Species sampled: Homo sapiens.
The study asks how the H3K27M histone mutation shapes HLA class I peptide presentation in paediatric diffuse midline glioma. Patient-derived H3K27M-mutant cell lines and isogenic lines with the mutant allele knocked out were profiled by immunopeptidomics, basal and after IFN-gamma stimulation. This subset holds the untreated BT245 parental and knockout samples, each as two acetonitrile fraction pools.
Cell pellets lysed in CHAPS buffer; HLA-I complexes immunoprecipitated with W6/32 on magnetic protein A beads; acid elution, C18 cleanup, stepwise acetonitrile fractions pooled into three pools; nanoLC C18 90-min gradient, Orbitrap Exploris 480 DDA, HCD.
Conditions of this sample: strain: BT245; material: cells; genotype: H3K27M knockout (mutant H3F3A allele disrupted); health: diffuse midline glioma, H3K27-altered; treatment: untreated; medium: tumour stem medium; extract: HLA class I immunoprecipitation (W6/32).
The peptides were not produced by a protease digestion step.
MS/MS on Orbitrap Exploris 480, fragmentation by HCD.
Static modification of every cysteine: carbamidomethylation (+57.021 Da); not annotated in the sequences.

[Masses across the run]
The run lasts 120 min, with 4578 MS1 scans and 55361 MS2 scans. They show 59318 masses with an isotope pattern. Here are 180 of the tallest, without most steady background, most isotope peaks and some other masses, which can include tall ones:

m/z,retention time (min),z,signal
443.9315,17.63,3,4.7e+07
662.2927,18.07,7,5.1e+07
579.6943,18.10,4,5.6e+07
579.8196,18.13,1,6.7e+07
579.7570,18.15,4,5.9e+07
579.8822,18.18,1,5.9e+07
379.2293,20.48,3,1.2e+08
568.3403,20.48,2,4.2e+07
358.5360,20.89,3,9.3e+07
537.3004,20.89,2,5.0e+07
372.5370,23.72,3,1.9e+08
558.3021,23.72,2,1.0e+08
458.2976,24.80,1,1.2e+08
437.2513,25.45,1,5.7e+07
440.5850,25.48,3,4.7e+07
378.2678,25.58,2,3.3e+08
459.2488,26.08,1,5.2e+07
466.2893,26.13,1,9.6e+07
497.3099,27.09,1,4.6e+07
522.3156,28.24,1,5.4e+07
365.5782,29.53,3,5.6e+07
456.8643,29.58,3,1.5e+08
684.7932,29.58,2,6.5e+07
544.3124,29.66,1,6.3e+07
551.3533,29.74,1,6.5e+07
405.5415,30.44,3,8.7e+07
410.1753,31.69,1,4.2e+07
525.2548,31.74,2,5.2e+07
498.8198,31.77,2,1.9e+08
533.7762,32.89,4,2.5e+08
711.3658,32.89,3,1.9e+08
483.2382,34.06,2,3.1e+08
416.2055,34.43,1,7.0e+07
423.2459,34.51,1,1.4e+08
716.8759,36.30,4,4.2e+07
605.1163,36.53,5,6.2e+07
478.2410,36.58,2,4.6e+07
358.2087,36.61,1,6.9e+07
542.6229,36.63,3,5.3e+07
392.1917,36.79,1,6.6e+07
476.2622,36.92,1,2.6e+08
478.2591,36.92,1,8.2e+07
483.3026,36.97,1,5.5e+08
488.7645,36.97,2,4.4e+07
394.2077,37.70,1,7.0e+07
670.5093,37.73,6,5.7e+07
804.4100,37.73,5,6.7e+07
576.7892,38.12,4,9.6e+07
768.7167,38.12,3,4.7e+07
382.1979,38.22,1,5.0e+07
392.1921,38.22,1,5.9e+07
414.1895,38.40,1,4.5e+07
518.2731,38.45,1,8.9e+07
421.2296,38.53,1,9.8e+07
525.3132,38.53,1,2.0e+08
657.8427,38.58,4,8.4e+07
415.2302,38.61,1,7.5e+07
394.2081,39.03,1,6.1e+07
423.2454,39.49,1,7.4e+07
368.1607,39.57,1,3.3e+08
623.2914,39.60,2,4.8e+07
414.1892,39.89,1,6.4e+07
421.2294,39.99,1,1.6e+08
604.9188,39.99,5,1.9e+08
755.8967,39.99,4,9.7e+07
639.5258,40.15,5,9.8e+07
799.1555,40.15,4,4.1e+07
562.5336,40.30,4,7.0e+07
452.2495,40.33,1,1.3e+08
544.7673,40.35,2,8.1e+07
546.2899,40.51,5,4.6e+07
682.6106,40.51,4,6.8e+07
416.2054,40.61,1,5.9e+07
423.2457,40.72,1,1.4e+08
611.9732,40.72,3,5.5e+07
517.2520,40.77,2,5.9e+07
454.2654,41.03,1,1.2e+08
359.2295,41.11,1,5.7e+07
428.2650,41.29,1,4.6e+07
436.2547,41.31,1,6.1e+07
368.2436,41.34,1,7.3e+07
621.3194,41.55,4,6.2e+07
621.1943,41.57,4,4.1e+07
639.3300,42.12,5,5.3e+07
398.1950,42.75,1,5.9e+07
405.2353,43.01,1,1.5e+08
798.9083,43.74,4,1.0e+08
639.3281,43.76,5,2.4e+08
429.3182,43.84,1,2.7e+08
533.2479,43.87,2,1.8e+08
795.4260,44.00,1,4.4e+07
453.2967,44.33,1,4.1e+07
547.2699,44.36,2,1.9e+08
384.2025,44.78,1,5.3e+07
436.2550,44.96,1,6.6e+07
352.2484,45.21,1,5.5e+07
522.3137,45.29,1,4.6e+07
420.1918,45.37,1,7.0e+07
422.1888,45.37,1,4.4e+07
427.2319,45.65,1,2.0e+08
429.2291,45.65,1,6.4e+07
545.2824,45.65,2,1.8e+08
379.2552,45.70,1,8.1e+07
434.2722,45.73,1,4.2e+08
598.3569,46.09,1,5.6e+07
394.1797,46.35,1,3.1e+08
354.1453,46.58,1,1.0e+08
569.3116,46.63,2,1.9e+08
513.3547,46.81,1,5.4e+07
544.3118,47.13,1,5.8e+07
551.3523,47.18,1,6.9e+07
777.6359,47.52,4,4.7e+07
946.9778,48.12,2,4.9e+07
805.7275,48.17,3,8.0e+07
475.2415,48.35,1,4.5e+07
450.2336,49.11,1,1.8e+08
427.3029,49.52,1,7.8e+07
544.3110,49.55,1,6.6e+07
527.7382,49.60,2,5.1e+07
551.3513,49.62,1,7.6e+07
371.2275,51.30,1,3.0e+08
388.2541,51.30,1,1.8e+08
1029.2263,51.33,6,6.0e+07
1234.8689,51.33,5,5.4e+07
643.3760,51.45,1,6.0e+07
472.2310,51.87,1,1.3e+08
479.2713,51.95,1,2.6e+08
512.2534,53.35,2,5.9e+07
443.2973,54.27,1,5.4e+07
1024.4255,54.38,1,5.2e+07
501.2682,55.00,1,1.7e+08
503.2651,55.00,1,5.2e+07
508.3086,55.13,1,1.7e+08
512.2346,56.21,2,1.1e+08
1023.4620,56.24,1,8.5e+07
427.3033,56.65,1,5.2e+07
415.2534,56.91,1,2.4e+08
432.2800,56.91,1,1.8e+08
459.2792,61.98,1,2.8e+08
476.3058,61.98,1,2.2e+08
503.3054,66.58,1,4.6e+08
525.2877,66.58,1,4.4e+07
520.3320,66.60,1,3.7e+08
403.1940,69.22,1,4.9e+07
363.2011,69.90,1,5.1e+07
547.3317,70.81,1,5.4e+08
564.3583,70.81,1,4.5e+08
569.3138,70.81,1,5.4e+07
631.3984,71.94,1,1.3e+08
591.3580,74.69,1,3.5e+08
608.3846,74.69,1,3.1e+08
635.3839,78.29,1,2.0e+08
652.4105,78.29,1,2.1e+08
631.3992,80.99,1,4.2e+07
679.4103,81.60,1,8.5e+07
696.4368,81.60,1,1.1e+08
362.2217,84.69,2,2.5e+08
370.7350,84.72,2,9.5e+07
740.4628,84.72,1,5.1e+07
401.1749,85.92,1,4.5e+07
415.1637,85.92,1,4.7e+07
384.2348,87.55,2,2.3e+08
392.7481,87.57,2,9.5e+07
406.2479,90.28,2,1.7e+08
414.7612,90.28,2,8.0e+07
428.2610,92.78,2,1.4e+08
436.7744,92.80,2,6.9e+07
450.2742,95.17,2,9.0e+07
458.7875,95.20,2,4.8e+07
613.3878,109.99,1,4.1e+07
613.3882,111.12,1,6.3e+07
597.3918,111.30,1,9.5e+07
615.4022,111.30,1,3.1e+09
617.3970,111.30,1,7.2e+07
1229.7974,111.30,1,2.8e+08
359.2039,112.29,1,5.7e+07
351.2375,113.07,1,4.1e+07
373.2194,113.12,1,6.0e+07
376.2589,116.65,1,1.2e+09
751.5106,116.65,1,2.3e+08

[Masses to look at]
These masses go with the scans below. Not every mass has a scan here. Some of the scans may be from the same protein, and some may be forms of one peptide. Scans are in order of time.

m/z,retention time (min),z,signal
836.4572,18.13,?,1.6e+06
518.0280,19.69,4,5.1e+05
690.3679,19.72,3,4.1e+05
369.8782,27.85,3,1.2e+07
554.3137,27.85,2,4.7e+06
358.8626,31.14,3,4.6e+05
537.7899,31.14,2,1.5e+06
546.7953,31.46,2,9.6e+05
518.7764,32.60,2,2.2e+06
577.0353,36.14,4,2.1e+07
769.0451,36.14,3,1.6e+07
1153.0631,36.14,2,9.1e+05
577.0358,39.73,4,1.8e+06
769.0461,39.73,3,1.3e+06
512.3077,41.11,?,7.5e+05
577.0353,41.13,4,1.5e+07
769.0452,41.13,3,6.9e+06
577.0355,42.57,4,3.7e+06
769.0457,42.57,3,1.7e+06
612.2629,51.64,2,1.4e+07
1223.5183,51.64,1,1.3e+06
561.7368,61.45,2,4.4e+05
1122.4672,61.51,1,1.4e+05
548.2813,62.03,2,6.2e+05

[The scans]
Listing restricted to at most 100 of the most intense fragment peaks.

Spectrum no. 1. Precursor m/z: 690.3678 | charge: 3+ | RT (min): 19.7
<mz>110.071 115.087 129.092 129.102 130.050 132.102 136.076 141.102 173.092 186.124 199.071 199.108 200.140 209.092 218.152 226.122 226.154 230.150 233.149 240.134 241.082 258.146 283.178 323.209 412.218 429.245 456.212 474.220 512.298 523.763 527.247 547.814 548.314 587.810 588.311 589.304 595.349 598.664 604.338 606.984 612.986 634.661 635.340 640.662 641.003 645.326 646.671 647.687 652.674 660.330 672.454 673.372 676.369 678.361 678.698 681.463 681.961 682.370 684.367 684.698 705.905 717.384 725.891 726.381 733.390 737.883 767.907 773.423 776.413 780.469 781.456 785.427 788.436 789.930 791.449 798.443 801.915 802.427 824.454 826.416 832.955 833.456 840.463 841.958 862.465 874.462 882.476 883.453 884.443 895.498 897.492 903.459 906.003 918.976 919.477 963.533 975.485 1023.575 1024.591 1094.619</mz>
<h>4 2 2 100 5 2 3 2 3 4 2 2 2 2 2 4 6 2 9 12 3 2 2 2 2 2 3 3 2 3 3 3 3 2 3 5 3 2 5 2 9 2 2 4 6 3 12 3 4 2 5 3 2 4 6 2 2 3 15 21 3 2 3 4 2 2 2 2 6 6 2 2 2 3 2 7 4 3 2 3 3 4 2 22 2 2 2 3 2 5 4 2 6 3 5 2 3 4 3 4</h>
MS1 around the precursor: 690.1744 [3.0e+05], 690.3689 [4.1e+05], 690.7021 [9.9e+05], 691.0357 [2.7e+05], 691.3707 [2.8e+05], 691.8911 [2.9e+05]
Assignments: 130.050 (b1+); 132.102 (y1+); 136.076 (immonium Y); 233.149 (y2+); 241.082 (b2-H2O+); 429.245 (KDGK internal); 456.212 (b4-H2O+); 474.220 (b4+); 512.298 (y9++); 523.763 (b10++); 547.814 (y10++); 548.314 (y10++ isotope); 587.810 (b11++); 588.311 (b11++ isotope); 595.349 (y5+); 604.338 (y17+++); 645.326 (b12++); 684.367 (prec-H2O+++); 684.698 (prec-NH3+++); 705.905 (y13++); 737.883 (b14++); 780.469 (y7+); 789.930 (y15-NH3++); 798.443 (y15++); 801.915 (b15++); 832.955 (y16-H2O++); 833.456 (y16-NH3++); 841.958 (y16++); 874.462 (b16-H2O++); 883.453 (b16++); 895.498 (y8+); 897.492 (y17-NH3++); 906.003 (y17++); 918.976 (b17++); 919.477 (b17++ isotope); 975.485 (b9+); 1023.575 (y9+); 1094.619 (y10+)
Proposed sequence: [Acetyl]-SEKSGQSTKAKDGKKYATL 99%

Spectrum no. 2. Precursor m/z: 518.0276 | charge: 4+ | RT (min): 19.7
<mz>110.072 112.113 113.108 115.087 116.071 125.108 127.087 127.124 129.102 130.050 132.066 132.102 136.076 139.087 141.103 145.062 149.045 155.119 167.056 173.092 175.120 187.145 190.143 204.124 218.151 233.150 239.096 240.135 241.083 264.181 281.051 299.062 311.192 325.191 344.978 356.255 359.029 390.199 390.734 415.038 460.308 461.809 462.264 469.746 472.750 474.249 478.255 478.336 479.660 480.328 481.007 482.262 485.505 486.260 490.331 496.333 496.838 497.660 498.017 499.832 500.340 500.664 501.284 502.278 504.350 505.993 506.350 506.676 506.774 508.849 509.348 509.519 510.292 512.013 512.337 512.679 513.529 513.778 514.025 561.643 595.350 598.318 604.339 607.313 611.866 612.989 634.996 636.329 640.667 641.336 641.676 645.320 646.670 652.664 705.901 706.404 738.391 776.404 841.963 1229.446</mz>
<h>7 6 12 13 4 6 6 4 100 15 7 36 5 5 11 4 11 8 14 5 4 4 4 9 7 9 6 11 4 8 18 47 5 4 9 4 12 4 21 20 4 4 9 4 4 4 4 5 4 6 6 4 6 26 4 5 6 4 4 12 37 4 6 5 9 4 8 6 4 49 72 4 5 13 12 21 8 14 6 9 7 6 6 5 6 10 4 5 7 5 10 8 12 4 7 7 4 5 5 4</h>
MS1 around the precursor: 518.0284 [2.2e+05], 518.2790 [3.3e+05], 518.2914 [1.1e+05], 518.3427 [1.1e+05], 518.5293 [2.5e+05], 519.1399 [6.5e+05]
The same neutral mass as scan 1, in a different charge state and at about the same time. Shared peaks include that scan's b1+, b12++, y1+, y2+, y5+, y13++, y16++ and y17+++.
Assignments: 130.050 (b1+); 132.102 (y1+); 136.076 (immonium Y); 233.150 (y2+); 241.083 (b2-H2O+); 390.734 (y7++); 513.529 (prec-H2O++++); 513.778 (prec-NH3++++); 514.025 (prec-NH3++++ isotope); 561.643 (y16+++); 595.350 (y5+); 604.339 (y17+++); 611.866 (y11++); 612.989 (b17+++); 645.320 (b12++); 646.670 (b18+++); 705.901 (y13++); 706.404 (y13++ isotope); 841.963 (y16++)
Proposed sequence: [Acetyl]-SEKSGQSTKAKDGKKYATL 99%

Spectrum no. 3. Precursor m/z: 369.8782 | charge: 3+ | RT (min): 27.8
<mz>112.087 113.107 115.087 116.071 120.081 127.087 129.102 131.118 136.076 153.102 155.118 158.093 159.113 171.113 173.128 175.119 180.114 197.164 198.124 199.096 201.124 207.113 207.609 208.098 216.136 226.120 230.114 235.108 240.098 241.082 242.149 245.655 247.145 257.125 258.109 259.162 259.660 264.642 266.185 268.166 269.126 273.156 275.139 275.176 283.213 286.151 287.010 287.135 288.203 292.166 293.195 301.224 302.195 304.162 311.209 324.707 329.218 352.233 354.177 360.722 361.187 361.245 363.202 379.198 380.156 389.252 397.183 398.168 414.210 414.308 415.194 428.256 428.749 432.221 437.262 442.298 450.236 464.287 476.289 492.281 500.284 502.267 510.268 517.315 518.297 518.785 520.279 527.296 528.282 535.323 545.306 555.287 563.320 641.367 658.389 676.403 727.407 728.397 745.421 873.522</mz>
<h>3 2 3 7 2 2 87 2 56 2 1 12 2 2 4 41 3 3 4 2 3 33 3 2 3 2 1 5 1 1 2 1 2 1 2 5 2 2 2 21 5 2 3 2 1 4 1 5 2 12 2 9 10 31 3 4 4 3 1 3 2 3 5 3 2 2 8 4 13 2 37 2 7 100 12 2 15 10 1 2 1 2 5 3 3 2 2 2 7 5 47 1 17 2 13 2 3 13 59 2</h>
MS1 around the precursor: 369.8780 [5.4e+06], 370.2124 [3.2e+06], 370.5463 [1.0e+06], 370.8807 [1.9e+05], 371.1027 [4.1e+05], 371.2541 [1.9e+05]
Assignments: 112.087 (immonium R-NH3); 136.076 (immonium Y); 158.093 (y1-NH3+); 173.128 (SI-CO internal); 175.119 (y1+); 198.124 (KS-H2O internal); 201.124 (SI internal); 207.113 (a2+); 207.609 (y3-H2O++); 208.098 (y3-NH3++); 216.136 (KS internal); 230.114 (QE-CO internal); 235.108 (b2+); 240.098 (QE-H2O internal); 242.149 (LQ internal); 258.109 (QE internal); 264.642 (y4-NH3++); 273.156 (y4++); 286.151 (y2-H2O+); 287.135 (y2-NH3+); 292.166 (YK internal); 304.162 (y2+); 311.209 (KSI-H2O internal); 329.218 (KSI internal); 361.187 (YKS-H2O internal); 363.202 (b3+); 379.198 (YKS internal); 414.210 (y3-H2O+); 415.194 (y3-NH3+); 428.256 (y7-H2O++); 428.749 (y7-NH3++); 432.221 (y3+); 437.262 (y7++); 450.236 (b4+); 492.281 (YKSI internal); 527.296 (y4-H2O+); 528.282 (y4-NH3+); 535.323 (a5+); 545.306 (y4+); 563.320 (b5+); 641.367 (y5-NH3+); 658.389 (y5+); 676.403 (b6+); 727.407 (y6-H2O+); 728.397 (y6-NH3+); 745.421 (y6+); 873.522 (y7+)
Proposed sequence: AYKSILQER 99%

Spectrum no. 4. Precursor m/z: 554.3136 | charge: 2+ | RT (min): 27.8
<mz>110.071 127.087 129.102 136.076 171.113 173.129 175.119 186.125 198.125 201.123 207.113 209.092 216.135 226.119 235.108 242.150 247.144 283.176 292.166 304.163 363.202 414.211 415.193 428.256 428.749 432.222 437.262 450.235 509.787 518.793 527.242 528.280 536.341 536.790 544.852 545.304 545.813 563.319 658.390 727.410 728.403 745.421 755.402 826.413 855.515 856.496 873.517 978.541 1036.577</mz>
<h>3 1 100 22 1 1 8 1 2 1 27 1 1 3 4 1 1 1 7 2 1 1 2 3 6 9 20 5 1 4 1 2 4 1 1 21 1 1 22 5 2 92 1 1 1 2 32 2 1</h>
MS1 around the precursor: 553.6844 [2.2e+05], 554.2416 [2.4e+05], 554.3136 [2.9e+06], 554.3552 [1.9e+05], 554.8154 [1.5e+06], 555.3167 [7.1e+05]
Same neutral mass as scan 3, in a different charge state and at about the same time. Shared peaks include that scan's y1+, y2+, y3+, y4+, y5+, y6+, y7+ and y7++.
Assignments: 136.076 (immonium Y); 173.129 (SI-CO internal); 175.119 (y1+); 198.125 (KS-H2O internal); 201.123 (SI internal); 207.113 (a2+); 216.135 (KS internal); 235.108 (b2+); 242.150 (LQ internal); 292.166 (YK internal); 304.163 (y2+); 363.202 (b3+); 414.211 (y3-H2O+); 415.193 (y3-NH3+); 428.256 (y7-H2O++); 428.749 (y7-NH3++); 432.222 (y3+); 437.262 (y7++); 450.235 (b4+); 509.787 (y8-H2O++); 518.793 (y8++); 528.280 (y4-NH3+); 545.304 (y4+); 563.319 (b5+); 658.390 (y5+); 727.410 (y6-H2O+); 745.421 (y6+); 856.496 (y7-NH3+); 873.517 (y7+); 1036.577 (y8+)
Proposed sequence: AYKSILQER 99%

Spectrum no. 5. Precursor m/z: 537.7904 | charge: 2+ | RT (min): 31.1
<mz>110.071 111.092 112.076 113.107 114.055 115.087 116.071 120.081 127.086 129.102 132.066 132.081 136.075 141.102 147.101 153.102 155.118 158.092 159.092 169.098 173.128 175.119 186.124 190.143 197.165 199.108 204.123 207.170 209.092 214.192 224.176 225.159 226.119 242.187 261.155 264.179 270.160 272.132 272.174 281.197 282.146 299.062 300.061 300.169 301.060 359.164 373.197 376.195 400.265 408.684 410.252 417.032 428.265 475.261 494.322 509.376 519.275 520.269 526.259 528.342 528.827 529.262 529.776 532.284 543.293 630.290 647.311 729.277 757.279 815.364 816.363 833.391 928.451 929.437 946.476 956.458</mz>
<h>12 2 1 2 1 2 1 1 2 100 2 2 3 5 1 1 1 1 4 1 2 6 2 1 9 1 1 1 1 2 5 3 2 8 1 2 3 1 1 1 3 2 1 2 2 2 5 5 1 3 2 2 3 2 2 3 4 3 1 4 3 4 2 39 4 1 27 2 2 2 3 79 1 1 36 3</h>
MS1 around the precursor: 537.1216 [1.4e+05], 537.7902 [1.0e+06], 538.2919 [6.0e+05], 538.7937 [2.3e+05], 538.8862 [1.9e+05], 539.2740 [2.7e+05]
Assignments: 158.092 (y1-NH3+); 159.092 (immonium W); 175.119 (y1+); 214.192 (a2+); 224.176 (b2-H2O+); 225.159 (b2-NH3+); 242.187 (b2+); 272.132 (y2-NH3+); 272.174 (LW-CO internal); 300.169 (LW internal); 359.164 (y3-NH3+); 376.195 (y3+); 408.684 (y7-NH3++); 410.252 (b3-H2O+); 428.265 (b3+); 475.261 (y4+); 532.284 (y5+); 543.293 (b4+); 630.290 (y6-NH3+); 647.311 (y6+); 816.363 (y7-NH3+); 833.391 (y7+); 946.476 (y8+)
Proposed sequence: KLWDGVSNR 99%

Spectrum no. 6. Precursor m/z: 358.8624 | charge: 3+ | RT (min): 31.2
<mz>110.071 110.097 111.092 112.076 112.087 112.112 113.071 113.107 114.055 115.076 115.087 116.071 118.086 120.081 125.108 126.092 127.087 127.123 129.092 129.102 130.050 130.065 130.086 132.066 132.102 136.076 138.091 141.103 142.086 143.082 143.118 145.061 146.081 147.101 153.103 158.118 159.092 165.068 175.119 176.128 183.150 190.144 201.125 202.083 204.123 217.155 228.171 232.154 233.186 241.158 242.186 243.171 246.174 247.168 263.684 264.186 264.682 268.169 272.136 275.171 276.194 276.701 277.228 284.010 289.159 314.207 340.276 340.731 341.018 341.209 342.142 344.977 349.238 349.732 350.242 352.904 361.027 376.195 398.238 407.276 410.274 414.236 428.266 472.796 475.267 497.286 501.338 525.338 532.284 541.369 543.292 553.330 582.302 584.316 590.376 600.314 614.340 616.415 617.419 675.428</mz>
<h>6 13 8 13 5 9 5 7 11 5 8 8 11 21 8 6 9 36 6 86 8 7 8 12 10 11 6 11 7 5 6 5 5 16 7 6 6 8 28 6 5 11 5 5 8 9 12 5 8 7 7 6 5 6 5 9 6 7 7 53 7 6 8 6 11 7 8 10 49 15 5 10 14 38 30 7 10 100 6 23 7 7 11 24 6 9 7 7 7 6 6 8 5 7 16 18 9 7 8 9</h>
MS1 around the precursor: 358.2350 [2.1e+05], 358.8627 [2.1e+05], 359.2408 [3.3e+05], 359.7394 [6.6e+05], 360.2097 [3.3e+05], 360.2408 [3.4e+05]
The same neutral mass as scan 5, at another charge and at about the same time. The peaks in common include scan 5's b2+, b3+, b4+, y1+, y3+, y4+ and y5+.
Assignments: 112.087 (immonium R-NH3); 159.092 (immonium W); 175.119 (y1+); 242.186 (b2+); 272.136 (y2-NH3+); 289.159 (y2+); 376.195 (y3+); 428.266 (b3+); 475.267 (y4+); 532.284 (y5+); 543.292 (b4+); 582.302 (b5-H2O+); 600.314 (b5+)
Proposed sequence: KLWDGVSNR 99%

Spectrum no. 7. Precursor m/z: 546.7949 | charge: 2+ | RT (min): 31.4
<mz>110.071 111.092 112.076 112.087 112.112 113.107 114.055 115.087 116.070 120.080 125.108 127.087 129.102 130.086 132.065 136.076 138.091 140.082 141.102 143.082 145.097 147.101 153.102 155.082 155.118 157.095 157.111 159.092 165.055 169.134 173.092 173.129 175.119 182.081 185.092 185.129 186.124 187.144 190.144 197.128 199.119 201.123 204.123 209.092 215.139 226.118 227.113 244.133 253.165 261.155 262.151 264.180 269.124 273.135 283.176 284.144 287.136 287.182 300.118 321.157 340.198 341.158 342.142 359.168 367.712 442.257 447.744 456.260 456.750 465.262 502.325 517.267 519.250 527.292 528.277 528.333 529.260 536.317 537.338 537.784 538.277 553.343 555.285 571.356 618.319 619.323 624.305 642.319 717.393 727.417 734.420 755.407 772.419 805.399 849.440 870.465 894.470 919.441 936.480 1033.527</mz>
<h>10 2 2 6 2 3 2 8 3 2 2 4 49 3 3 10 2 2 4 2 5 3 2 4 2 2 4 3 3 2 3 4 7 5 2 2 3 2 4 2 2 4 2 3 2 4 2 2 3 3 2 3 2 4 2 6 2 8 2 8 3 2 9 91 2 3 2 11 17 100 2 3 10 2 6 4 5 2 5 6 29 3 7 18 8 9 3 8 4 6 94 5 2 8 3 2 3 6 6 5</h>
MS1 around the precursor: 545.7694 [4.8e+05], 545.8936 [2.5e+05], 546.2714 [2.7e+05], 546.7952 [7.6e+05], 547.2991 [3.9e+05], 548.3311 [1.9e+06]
Assignments: 112.087 (immonium R-NH3); 136.076 (immonium Y); 169.134 (PV-CO internal); 173.129 (SL-CO internal); 182.081 (y1+); 197.128 (PV internal); 201.123 (SL internal); 227.113 (b2-NH3+); 300.118 (SDP internal); 321.157 (y2-NH3+); 341.158 (b3-H2O+); 342.142 (b3-NH3+); 359.168 (b3+); 367.712 (y6++); 447.744 (b8-NH3++); 456.260 (b8++); 527.292 (a5+); 537.784 (prec-H2O++); 538.277 (prec-NH3++); 553.343 (PVSLR internal); 555.285 (b5+); 624.305 (b6-H2O+); 642.319 (b6+); 717.393 (y6-NH3+); 734.420 (y6+); 755.407 (b7+); 849.440 (y7+); 894.470 (b8-NH3+); 919.441 (y8-NH3+); 936.480 (y8+)
Proposed sequence: RSDPVSLRY 99%

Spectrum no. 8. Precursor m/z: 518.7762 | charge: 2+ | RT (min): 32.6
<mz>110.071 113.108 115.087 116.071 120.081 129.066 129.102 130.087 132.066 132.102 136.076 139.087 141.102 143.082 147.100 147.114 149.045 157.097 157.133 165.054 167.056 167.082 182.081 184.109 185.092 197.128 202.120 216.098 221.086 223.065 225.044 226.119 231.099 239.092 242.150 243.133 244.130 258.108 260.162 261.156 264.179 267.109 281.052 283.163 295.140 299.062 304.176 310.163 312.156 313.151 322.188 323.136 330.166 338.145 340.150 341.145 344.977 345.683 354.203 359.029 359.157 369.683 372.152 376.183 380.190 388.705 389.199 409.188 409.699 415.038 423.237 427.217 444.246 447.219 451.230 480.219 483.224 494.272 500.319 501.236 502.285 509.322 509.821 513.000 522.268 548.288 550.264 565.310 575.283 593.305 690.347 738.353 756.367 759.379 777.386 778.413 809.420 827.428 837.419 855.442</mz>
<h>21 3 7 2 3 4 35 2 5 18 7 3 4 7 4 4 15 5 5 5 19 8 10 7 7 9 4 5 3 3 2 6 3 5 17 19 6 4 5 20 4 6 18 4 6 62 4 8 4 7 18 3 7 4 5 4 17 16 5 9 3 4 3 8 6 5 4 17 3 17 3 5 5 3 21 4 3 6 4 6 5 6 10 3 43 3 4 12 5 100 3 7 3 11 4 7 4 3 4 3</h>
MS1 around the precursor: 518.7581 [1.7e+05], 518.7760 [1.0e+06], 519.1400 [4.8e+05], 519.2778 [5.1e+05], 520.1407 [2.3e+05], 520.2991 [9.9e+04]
Assignments: 110.071 (immonium H); 132.102 (y1+); 157.133 (a2+); 242.150 (y2-H2O+); 243.133 (y2-NH3+); 260.162 (y2+); 295.140 (PSQ-H2O internal); 304.176 (b3-H2O+); 313.151 (PSQ internal); 322.188 (b3+); 330.166 (y3-NH3+); 338.145 (HEA internal); 345.683 (b7++); 380.190 (b8-H2O++); 389.199 (b8++); 423.237 (a4+); 427.217 (y4-NH3+); 444.246 (y4+); 451.230 (b4+); 494.272 (a5+); 522.268 (b5+); 565.310 (a6+); 593.305 (b6+); 759.379 (b8-H2O+); 777.386 (b8+)
Proposed sequence: ALHEAAPSQL 99%

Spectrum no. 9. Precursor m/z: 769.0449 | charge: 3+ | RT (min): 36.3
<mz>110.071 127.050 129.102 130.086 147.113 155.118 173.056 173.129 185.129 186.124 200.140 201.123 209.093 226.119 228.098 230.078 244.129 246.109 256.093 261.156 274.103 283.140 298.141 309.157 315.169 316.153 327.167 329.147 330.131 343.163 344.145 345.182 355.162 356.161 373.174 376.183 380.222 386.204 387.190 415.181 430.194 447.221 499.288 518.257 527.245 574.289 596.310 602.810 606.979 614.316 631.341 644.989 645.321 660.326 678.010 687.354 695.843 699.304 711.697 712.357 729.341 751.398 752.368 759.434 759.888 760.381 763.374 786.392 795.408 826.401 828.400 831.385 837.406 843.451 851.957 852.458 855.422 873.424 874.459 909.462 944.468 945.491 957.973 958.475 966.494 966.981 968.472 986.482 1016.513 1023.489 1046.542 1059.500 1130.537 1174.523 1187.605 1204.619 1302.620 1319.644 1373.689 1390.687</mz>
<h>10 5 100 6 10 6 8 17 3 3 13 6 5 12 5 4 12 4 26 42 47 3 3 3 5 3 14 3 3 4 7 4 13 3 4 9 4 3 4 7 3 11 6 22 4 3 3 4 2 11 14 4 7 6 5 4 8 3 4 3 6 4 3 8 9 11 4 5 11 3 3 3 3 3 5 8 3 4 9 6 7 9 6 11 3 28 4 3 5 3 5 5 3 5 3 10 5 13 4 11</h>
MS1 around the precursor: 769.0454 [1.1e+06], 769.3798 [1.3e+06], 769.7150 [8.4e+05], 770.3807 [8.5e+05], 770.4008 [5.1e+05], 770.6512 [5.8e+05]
Assignments: 129.102 (y1-H2O+); 130.086 (y1-NH3+); 147.113 (y1+); 244.129 (y4++); 261.156 (y2+); 327.167 (b4-NH3+); 329.147 (AQE internal); 330.131 (EAE internal); 343.163 (y6-H2O++); 373.174 (y3-NH3+); 574.289 (y5+); 660.326 (y11++); 695.843 (y12++); 760.381 (y13++); 763.374 (prec-NH3+++); 786.392 (b8+); 958.475 (b18++); 968.472 (b10-H2O+); 986.482 (b10+); 1302.620 (y11-NH3+); 1319.644 (y11+); 1373.689 (y12-NH3+); 1390.687 (y12+)
Proposed sequence: KSGAWGAQEAEM[Oxidation]KVLESPENK 90%

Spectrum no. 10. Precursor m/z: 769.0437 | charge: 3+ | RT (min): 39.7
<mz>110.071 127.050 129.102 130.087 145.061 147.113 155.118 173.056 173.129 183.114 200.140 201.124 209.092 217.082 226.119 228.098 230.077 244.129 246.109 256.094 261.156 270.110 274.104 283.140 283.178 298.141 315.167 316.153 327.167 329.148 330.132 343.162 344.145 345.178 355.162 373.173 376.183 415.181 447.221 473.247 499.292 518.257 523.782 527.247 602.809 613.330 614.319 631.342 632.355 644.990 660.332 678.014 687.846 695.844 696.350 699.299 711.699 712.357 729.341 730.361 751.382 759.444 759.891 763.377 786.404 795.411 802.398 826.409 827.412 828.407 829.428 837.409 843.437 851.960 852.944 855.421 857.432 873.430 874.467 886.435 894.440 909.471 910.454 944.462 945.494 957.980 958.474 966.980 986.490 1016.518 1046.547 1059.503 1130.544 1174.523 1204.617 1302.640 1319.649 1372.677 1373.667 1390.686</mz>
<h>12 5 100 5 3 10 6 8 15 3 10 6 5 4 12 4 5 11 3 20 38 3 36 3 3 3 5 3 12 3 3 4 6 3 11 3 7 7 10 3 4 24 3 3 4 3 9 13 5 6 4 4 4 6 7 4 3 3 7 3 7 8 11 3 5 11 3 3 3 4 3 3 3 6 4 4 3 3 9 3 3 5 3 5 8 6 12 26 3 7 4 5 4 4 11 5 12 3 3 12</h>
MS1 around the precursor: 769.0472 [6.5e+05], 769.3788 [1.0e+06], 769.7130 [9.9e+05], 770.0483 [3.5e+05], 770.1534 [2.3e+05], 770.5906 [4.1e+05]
The same precursor as scan 9, but 3 min later. The peaks in common include that scan's b18++, y1+, y2+, y4++, y11+, y11++, y12+ and y12++.
Assignments: 129.102 (y1-H2O+); 130.087 (y1-NH3+); 147.113 (y1+); 244.129 (y4++); 261.156 (y2+); 327.167 (b4-NH3+); 343.162 (y6-H2O++); 373.173 (y3-NH3+); 660.332 (y11++); 695.844 (y12++); 696.350 (y12++ isotope); 763.377 (prec-NH3+++); 786.404 (b8+); 857.432 (b16-H2O++); 958.474 (b18++); 1302.640 (y11-NH3+); 1319.649 (y11+); 1372.677 (y12-H2O+); 1373.667 (y12-NH3+); 1390.686 (y12+)
Proposed sequence: KSGAWGAQEAEM[Oxidation]KVLESPENK 90%

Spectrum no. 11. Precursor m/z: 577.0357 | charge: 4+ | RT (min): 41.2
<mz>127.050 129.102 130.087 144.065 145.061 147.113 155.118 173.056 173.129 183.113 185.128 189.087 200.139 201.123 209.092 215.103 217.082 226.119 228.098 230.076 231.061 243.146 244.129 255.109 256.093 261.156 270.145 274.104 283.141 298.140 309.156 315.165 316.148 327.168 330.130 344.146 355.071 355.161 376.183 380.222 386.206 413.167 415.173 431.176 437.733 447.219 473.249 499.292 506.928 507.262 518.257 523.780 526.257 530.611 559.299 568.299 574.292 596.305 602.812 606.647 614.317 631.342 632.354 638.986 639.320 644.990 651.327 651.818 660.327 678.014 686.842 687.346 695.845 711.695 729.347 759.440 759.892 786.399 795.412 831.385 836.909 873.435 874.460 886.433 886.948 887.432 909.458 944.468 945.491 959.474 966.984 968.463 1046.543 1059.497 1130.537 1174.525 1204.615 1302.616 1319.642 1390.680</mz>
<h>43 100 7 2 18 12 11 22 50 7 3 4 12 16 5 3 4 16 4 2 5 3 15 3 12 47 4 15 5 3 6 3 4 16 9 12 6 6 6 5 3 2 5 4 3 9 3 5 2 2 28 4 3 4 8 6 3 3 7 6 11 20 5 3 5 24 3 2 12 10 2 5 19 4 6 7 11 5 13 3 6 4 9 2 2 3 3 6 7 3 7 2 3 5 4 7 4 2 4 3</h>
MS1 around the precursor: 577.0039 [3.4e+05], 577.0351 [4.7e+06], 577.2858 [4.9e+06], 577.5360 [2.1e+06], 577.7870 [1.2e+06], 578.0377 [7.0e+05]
The same neutral mass as scan 9, in a different charge state, but 5 min later. Recurring here: that scan's y1+, y2+, y4++, y5+, y11+, y11++, y12+ and y12++.
Assignments: 129.102 (y1-H2O+); 130.087 (y1-NH3+); 147.113 (y1+); 243.146 (y2-H2O+); 244.129 (y4++); 261.156 (y2+); 327.168 (b4-NH3+); 574.292 (y5+); 639.320 (b18+++); 651.327 (y11-H2O++); 651.818 (y11-NH3++); 660.327 (y11++); 686.842 (y12-H2O++); 687.346 (y12-NH3++); 695.845 (y12++); 786.399 (b8+); 968.463 (b10-H2O+); 1302.616 (y11-NH3+); 1319.642 (y11+); 1390.680 (y12+)
Proposed sequence: KSGAWGAQEAEM[Oxidation]KVLESPENK 90%

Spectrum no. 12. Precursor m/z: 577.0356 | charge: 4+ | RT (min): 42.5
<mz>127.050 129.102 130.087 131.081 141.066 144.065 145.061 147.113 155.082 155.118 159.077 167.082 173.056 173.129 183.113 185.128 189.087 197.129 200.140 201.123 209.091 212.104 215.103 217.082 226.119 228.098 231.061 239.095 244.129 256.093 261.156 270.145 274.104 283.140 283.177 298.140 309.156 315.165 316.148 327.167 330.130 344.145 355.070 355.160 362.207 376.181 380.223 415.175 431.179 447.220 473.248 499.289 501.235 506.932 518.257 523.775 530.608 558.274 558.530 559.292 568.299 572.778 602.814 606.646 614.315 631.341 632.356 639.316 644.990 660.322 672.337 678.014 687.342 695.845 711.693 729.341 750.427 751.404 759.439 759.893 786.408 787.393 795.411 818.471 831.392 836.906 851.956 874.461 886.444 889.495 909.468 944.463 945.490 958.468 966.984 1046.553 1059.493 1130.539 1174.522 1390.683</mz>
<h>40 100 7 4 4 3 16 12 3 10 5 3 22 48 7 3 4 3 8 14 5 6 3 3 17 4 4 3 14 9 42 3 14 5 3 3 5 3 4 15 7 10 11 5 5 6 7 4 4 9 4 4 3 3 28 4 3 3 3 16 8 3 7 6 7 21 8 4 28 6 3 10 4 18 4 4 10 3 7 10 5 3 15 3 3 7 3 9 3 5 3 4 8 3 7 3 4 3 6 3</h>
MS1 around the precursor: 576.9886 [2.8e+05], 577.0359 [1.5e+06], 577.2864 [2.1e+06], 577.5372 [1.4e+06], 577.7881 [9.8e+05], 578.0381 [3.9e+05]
Same precursor as scan 11. Recurring here: that scan's b18+++, y1+, y2+, y4++, y11++, y12+ and y12++.
Assignments: 129.102 (y1-H2O+); 130.087 (y1-NH3+); 131.081 (y2++); 147.113 (y1+); 244.129 (y4++); 261.156 (y2+); 327.167 (b4-NH3+); 572.778 (prec-NH3++++); 639.316 (b18+++); 660.322 (y11++); 687.342 (y12-NH3++); 695.845 (y12++); 958.468 (b18++); 1390.683 (y12+)
Proposed sequence: KSGAWGAQEAEM[Oxidation]KVLESPENK 90%

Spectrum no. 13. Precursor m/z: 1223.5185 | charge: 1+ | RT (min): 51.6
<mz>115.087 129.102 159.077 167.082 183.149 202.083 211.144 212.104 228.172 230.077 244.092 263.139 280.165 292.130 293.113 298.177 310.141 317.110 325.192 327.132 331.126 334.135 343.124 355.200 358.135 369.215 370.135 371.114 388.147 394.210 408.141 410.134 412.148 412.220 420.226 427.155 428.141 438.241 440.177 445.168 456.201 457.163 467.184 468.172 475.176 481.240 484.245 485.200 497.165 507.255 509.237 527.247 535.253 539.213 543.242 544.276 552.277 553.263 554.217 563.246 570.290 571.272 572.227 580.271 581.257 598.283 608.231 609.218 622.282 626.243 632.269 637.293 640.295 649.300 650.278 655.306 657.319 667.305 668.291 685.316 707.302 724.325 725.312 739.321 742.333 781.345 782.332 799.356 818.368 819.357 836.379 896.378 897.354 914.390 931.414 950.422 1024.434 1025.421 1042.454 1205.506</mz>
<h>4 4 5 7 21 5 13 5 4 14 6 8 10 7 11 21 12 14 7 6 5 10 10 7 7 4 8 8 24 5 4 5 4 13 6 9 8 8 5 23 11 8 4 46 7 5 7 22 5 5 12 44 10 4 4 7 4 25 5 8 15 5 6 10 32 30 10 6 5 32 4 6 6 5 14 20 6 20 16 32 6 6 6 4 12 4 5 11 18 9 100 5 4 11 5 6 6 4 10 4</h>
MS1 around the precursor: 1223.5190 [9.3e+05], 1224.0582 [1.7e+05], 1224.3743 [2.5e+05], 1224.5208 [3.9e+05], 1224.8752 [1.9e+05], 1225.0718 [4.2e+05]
Assignments: 159.077 (b2+); 183.149 (PL-CO internal); 202.083 (SGG internal); 211.144 (PL internal); 212.104 (NP internal); 230.077 (DN internal); 244.092 (DQ internal); 280.165 (PLS-H2O internal); 292.130 (y2-H2O+); 298.177 (PLS internal); 310.141 (y2+); 317.110 (SGGD internal); 327.132 (DNP internal); 331.126 (TDN internal); 355.200 (PLSG internal); 358.135 (GGDQ internal); 388.147 (b4+); 412.220 (NPLS internal); 485.200 (b5+); 527.247 (PLSGGD internal); 539.213 (y5+); 570.290 (a6+); 580.271 (b6-H2O+); 581.257 (b6-NH3+); 598.283 (b6+); 608.231 (y6-H2O+); 609.218 (y6-NH3+); 626.243 (y6+); 657.319 (a7+); 667.305 (b7-H2O+); 668.291 (b7-NH3+); 685.316 (b7+); 724.325 (b8-H2O+); 725.312 (b8-NH3+); 739.321 (y7+); 742.333 (b8+); 781.345 (b9-H2O+); 782.332 (b9-NH3+); 799.356 (b9+); 818.368 (y8-H2O+); 819.357 (y8-NH3+); 836.379 (y8+); 896.378 (b10-H2O+); 897.354 (b10-NH3+); 914.390 (b10+); 950.422 (y9+); 1024.434 (b11-H2O+); 1025.421 (b11-NH3+); 1042.454 (b11+); 1205.506 (prec-H2O+)
Proposed sequence: GTDNPLSGGDQY 99%

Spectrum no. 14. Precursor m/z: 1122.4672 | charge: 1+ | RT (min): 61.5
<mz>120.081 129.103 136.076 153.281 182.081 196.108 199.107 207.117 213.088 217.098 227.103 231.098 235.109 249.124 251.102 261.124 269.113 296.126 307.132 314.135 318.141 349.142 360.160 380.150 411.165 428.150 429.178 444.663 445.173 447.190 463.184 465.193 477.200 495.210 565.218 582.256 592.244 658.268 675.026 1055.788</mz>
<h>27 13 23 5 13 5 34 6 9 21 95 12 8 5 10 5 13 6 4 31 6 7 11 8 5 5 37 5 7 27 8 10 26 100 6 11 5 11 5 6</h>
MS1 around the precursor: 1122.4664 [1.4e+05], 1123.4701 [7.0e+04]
Assignments: 120.081 (immonium F); 136.076 (immonium Y); 182.081 (y1+); 199.107 (PE-CO internal); 217.098 (FS-H2O internal); 227.103 (PE internal); 231.098 (b2+); 235.109 (FS internal); 249.124 (TF internal); 251.102 (y2-H2O+); 261.124 (YP internal); 269.113 (y2+); 296.126 (PES-H2O internal); 314.135 (PES internal); 447.190 (b4-H2O+); 465.193 (b4+); 477.200 (y4-H2O+); 495.210 (y4+); 658.268 (y5+)
Proposed sequence: ETFSYPESY 99%

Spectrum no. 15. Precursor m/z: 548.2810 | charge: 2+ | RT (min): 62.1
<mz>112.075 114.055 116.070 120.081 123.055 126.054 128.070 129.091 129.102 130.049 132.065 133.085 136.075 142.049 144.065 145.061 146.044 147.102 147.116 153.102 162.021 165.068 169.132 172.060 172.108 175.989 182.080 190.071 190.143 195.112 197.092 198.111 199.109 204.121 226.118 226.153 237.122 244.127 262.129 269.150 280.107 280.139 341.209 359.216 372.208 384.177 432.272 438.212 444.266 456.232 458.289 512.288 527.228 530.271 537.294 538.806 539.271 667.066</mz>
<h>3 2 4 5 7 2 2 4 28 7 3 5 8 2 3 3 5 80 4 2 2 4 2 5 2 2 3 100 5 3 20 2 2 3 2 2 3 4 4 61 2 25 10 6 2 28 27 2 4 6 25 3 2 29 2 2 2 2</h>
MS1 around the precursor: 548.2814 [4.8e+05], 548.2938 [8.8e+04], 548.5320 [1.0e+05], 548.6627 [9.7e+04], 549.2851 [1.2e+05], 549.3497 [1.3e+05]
Assignments: no ion series assigned
Proposed sequence: unknown

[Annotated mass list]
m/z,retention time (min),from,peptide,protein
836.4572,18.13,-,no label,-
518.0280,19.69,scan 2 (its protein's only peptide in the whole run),[Acetyl]-SEKSGQSTKAKDGKKYATL,PRRC2C (rests on one peptide)
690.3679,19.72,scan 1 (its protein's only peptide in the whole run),[Acetyl]-SEKSGQSTKAKDGKKYATL,PRRC2C (rests on one peptide)
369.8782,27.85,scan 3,AYKSILQER,XRCC5
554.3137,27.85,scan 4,AYKSILQER,XRCC5
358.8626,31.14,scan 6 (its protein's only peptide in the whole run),KLWDGVSNR,CSTF1 (rests on one peptide)
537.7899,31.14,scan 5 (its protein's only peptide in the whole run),KLWDGVSNR,CSTF1 (rests on one peptide)
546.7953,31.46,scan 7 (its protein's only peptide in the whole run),RSDPVSLRY,COL20A1 (rests on one peptide)
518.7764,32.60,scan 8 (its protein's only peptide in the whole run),ALHEAAPSQL,C1orf198 (rests on one peptide)
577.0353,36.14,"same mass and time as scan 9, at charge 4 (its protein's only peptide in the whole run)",KSGAWGAQEAEM[Oxidation]KVLESPENK,EHBP1L1 (rests on one peptide)
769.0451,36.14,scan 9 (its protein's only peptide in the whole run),KSGAWGAQEAEM[Oxidation]KVLESPENK,EHBP1L1 (rests on one peptide)
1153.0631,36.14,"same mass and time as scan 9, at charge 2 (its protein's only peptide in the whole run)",KSGAWGAQEAEM[Oxidation]KVLESPENK,EHBP1L1 (rests on one peptide)
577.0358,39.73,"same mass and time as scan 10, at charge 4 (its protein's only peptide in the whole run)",KSGAWGAQEAEM[Oxidation]KVLESPENK,EHBP1L1 (rests on one peptide)
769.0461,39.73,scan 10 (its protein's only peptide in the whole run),KSGAWGAQEAEM[Oxidation]KVLESPENK,EHBP1L1 (rests on one peptide)
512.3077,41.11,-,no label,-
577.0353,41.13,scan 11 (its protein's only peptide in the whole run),KSGAWGAQEAEM[Oxidation]KVLESPENK,EHBP1L1 (rests on one peptide)
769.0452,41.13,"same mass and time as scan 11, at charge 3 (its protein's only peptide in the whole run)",KSGAWGAQEAEM[Oxidation]KVLESPENK,EHBP1L1 (rests on one peptide)
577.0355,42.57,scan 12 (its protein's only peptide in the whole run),KSGAWGAQEAEM[Oxidation]KVLESPENK,EHBP1L1 (rests on one peptide)
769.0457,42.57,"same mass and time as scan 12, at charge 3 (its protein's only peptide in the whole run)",KSGAWGAQEAEM[Oxidation]KVLESPENK,EHBP1L1 (rests on one peptide)
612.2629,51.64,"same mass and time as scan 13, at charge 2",GTDNPLSGGDQY,XRCC5
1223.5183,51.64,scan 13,GTDNPLSGGDQY,XRCC5
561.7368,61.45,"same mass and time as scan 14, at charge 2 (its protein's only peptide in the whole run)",ETFSYPESY,SCML1 (rests on one peptide)
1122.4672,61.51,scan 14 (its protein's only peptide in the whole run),ETFSYPESY,SCML1 (rests on one peptide)
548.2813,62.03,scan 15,no label,-

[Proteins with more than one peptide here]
- Scans 3, 4 and 13: 2 peptides of X-ray repair cross-complementing protein 5 (XRCC5, P13010). These scans cover residues 63-74 and 263-271 of its 732 residues.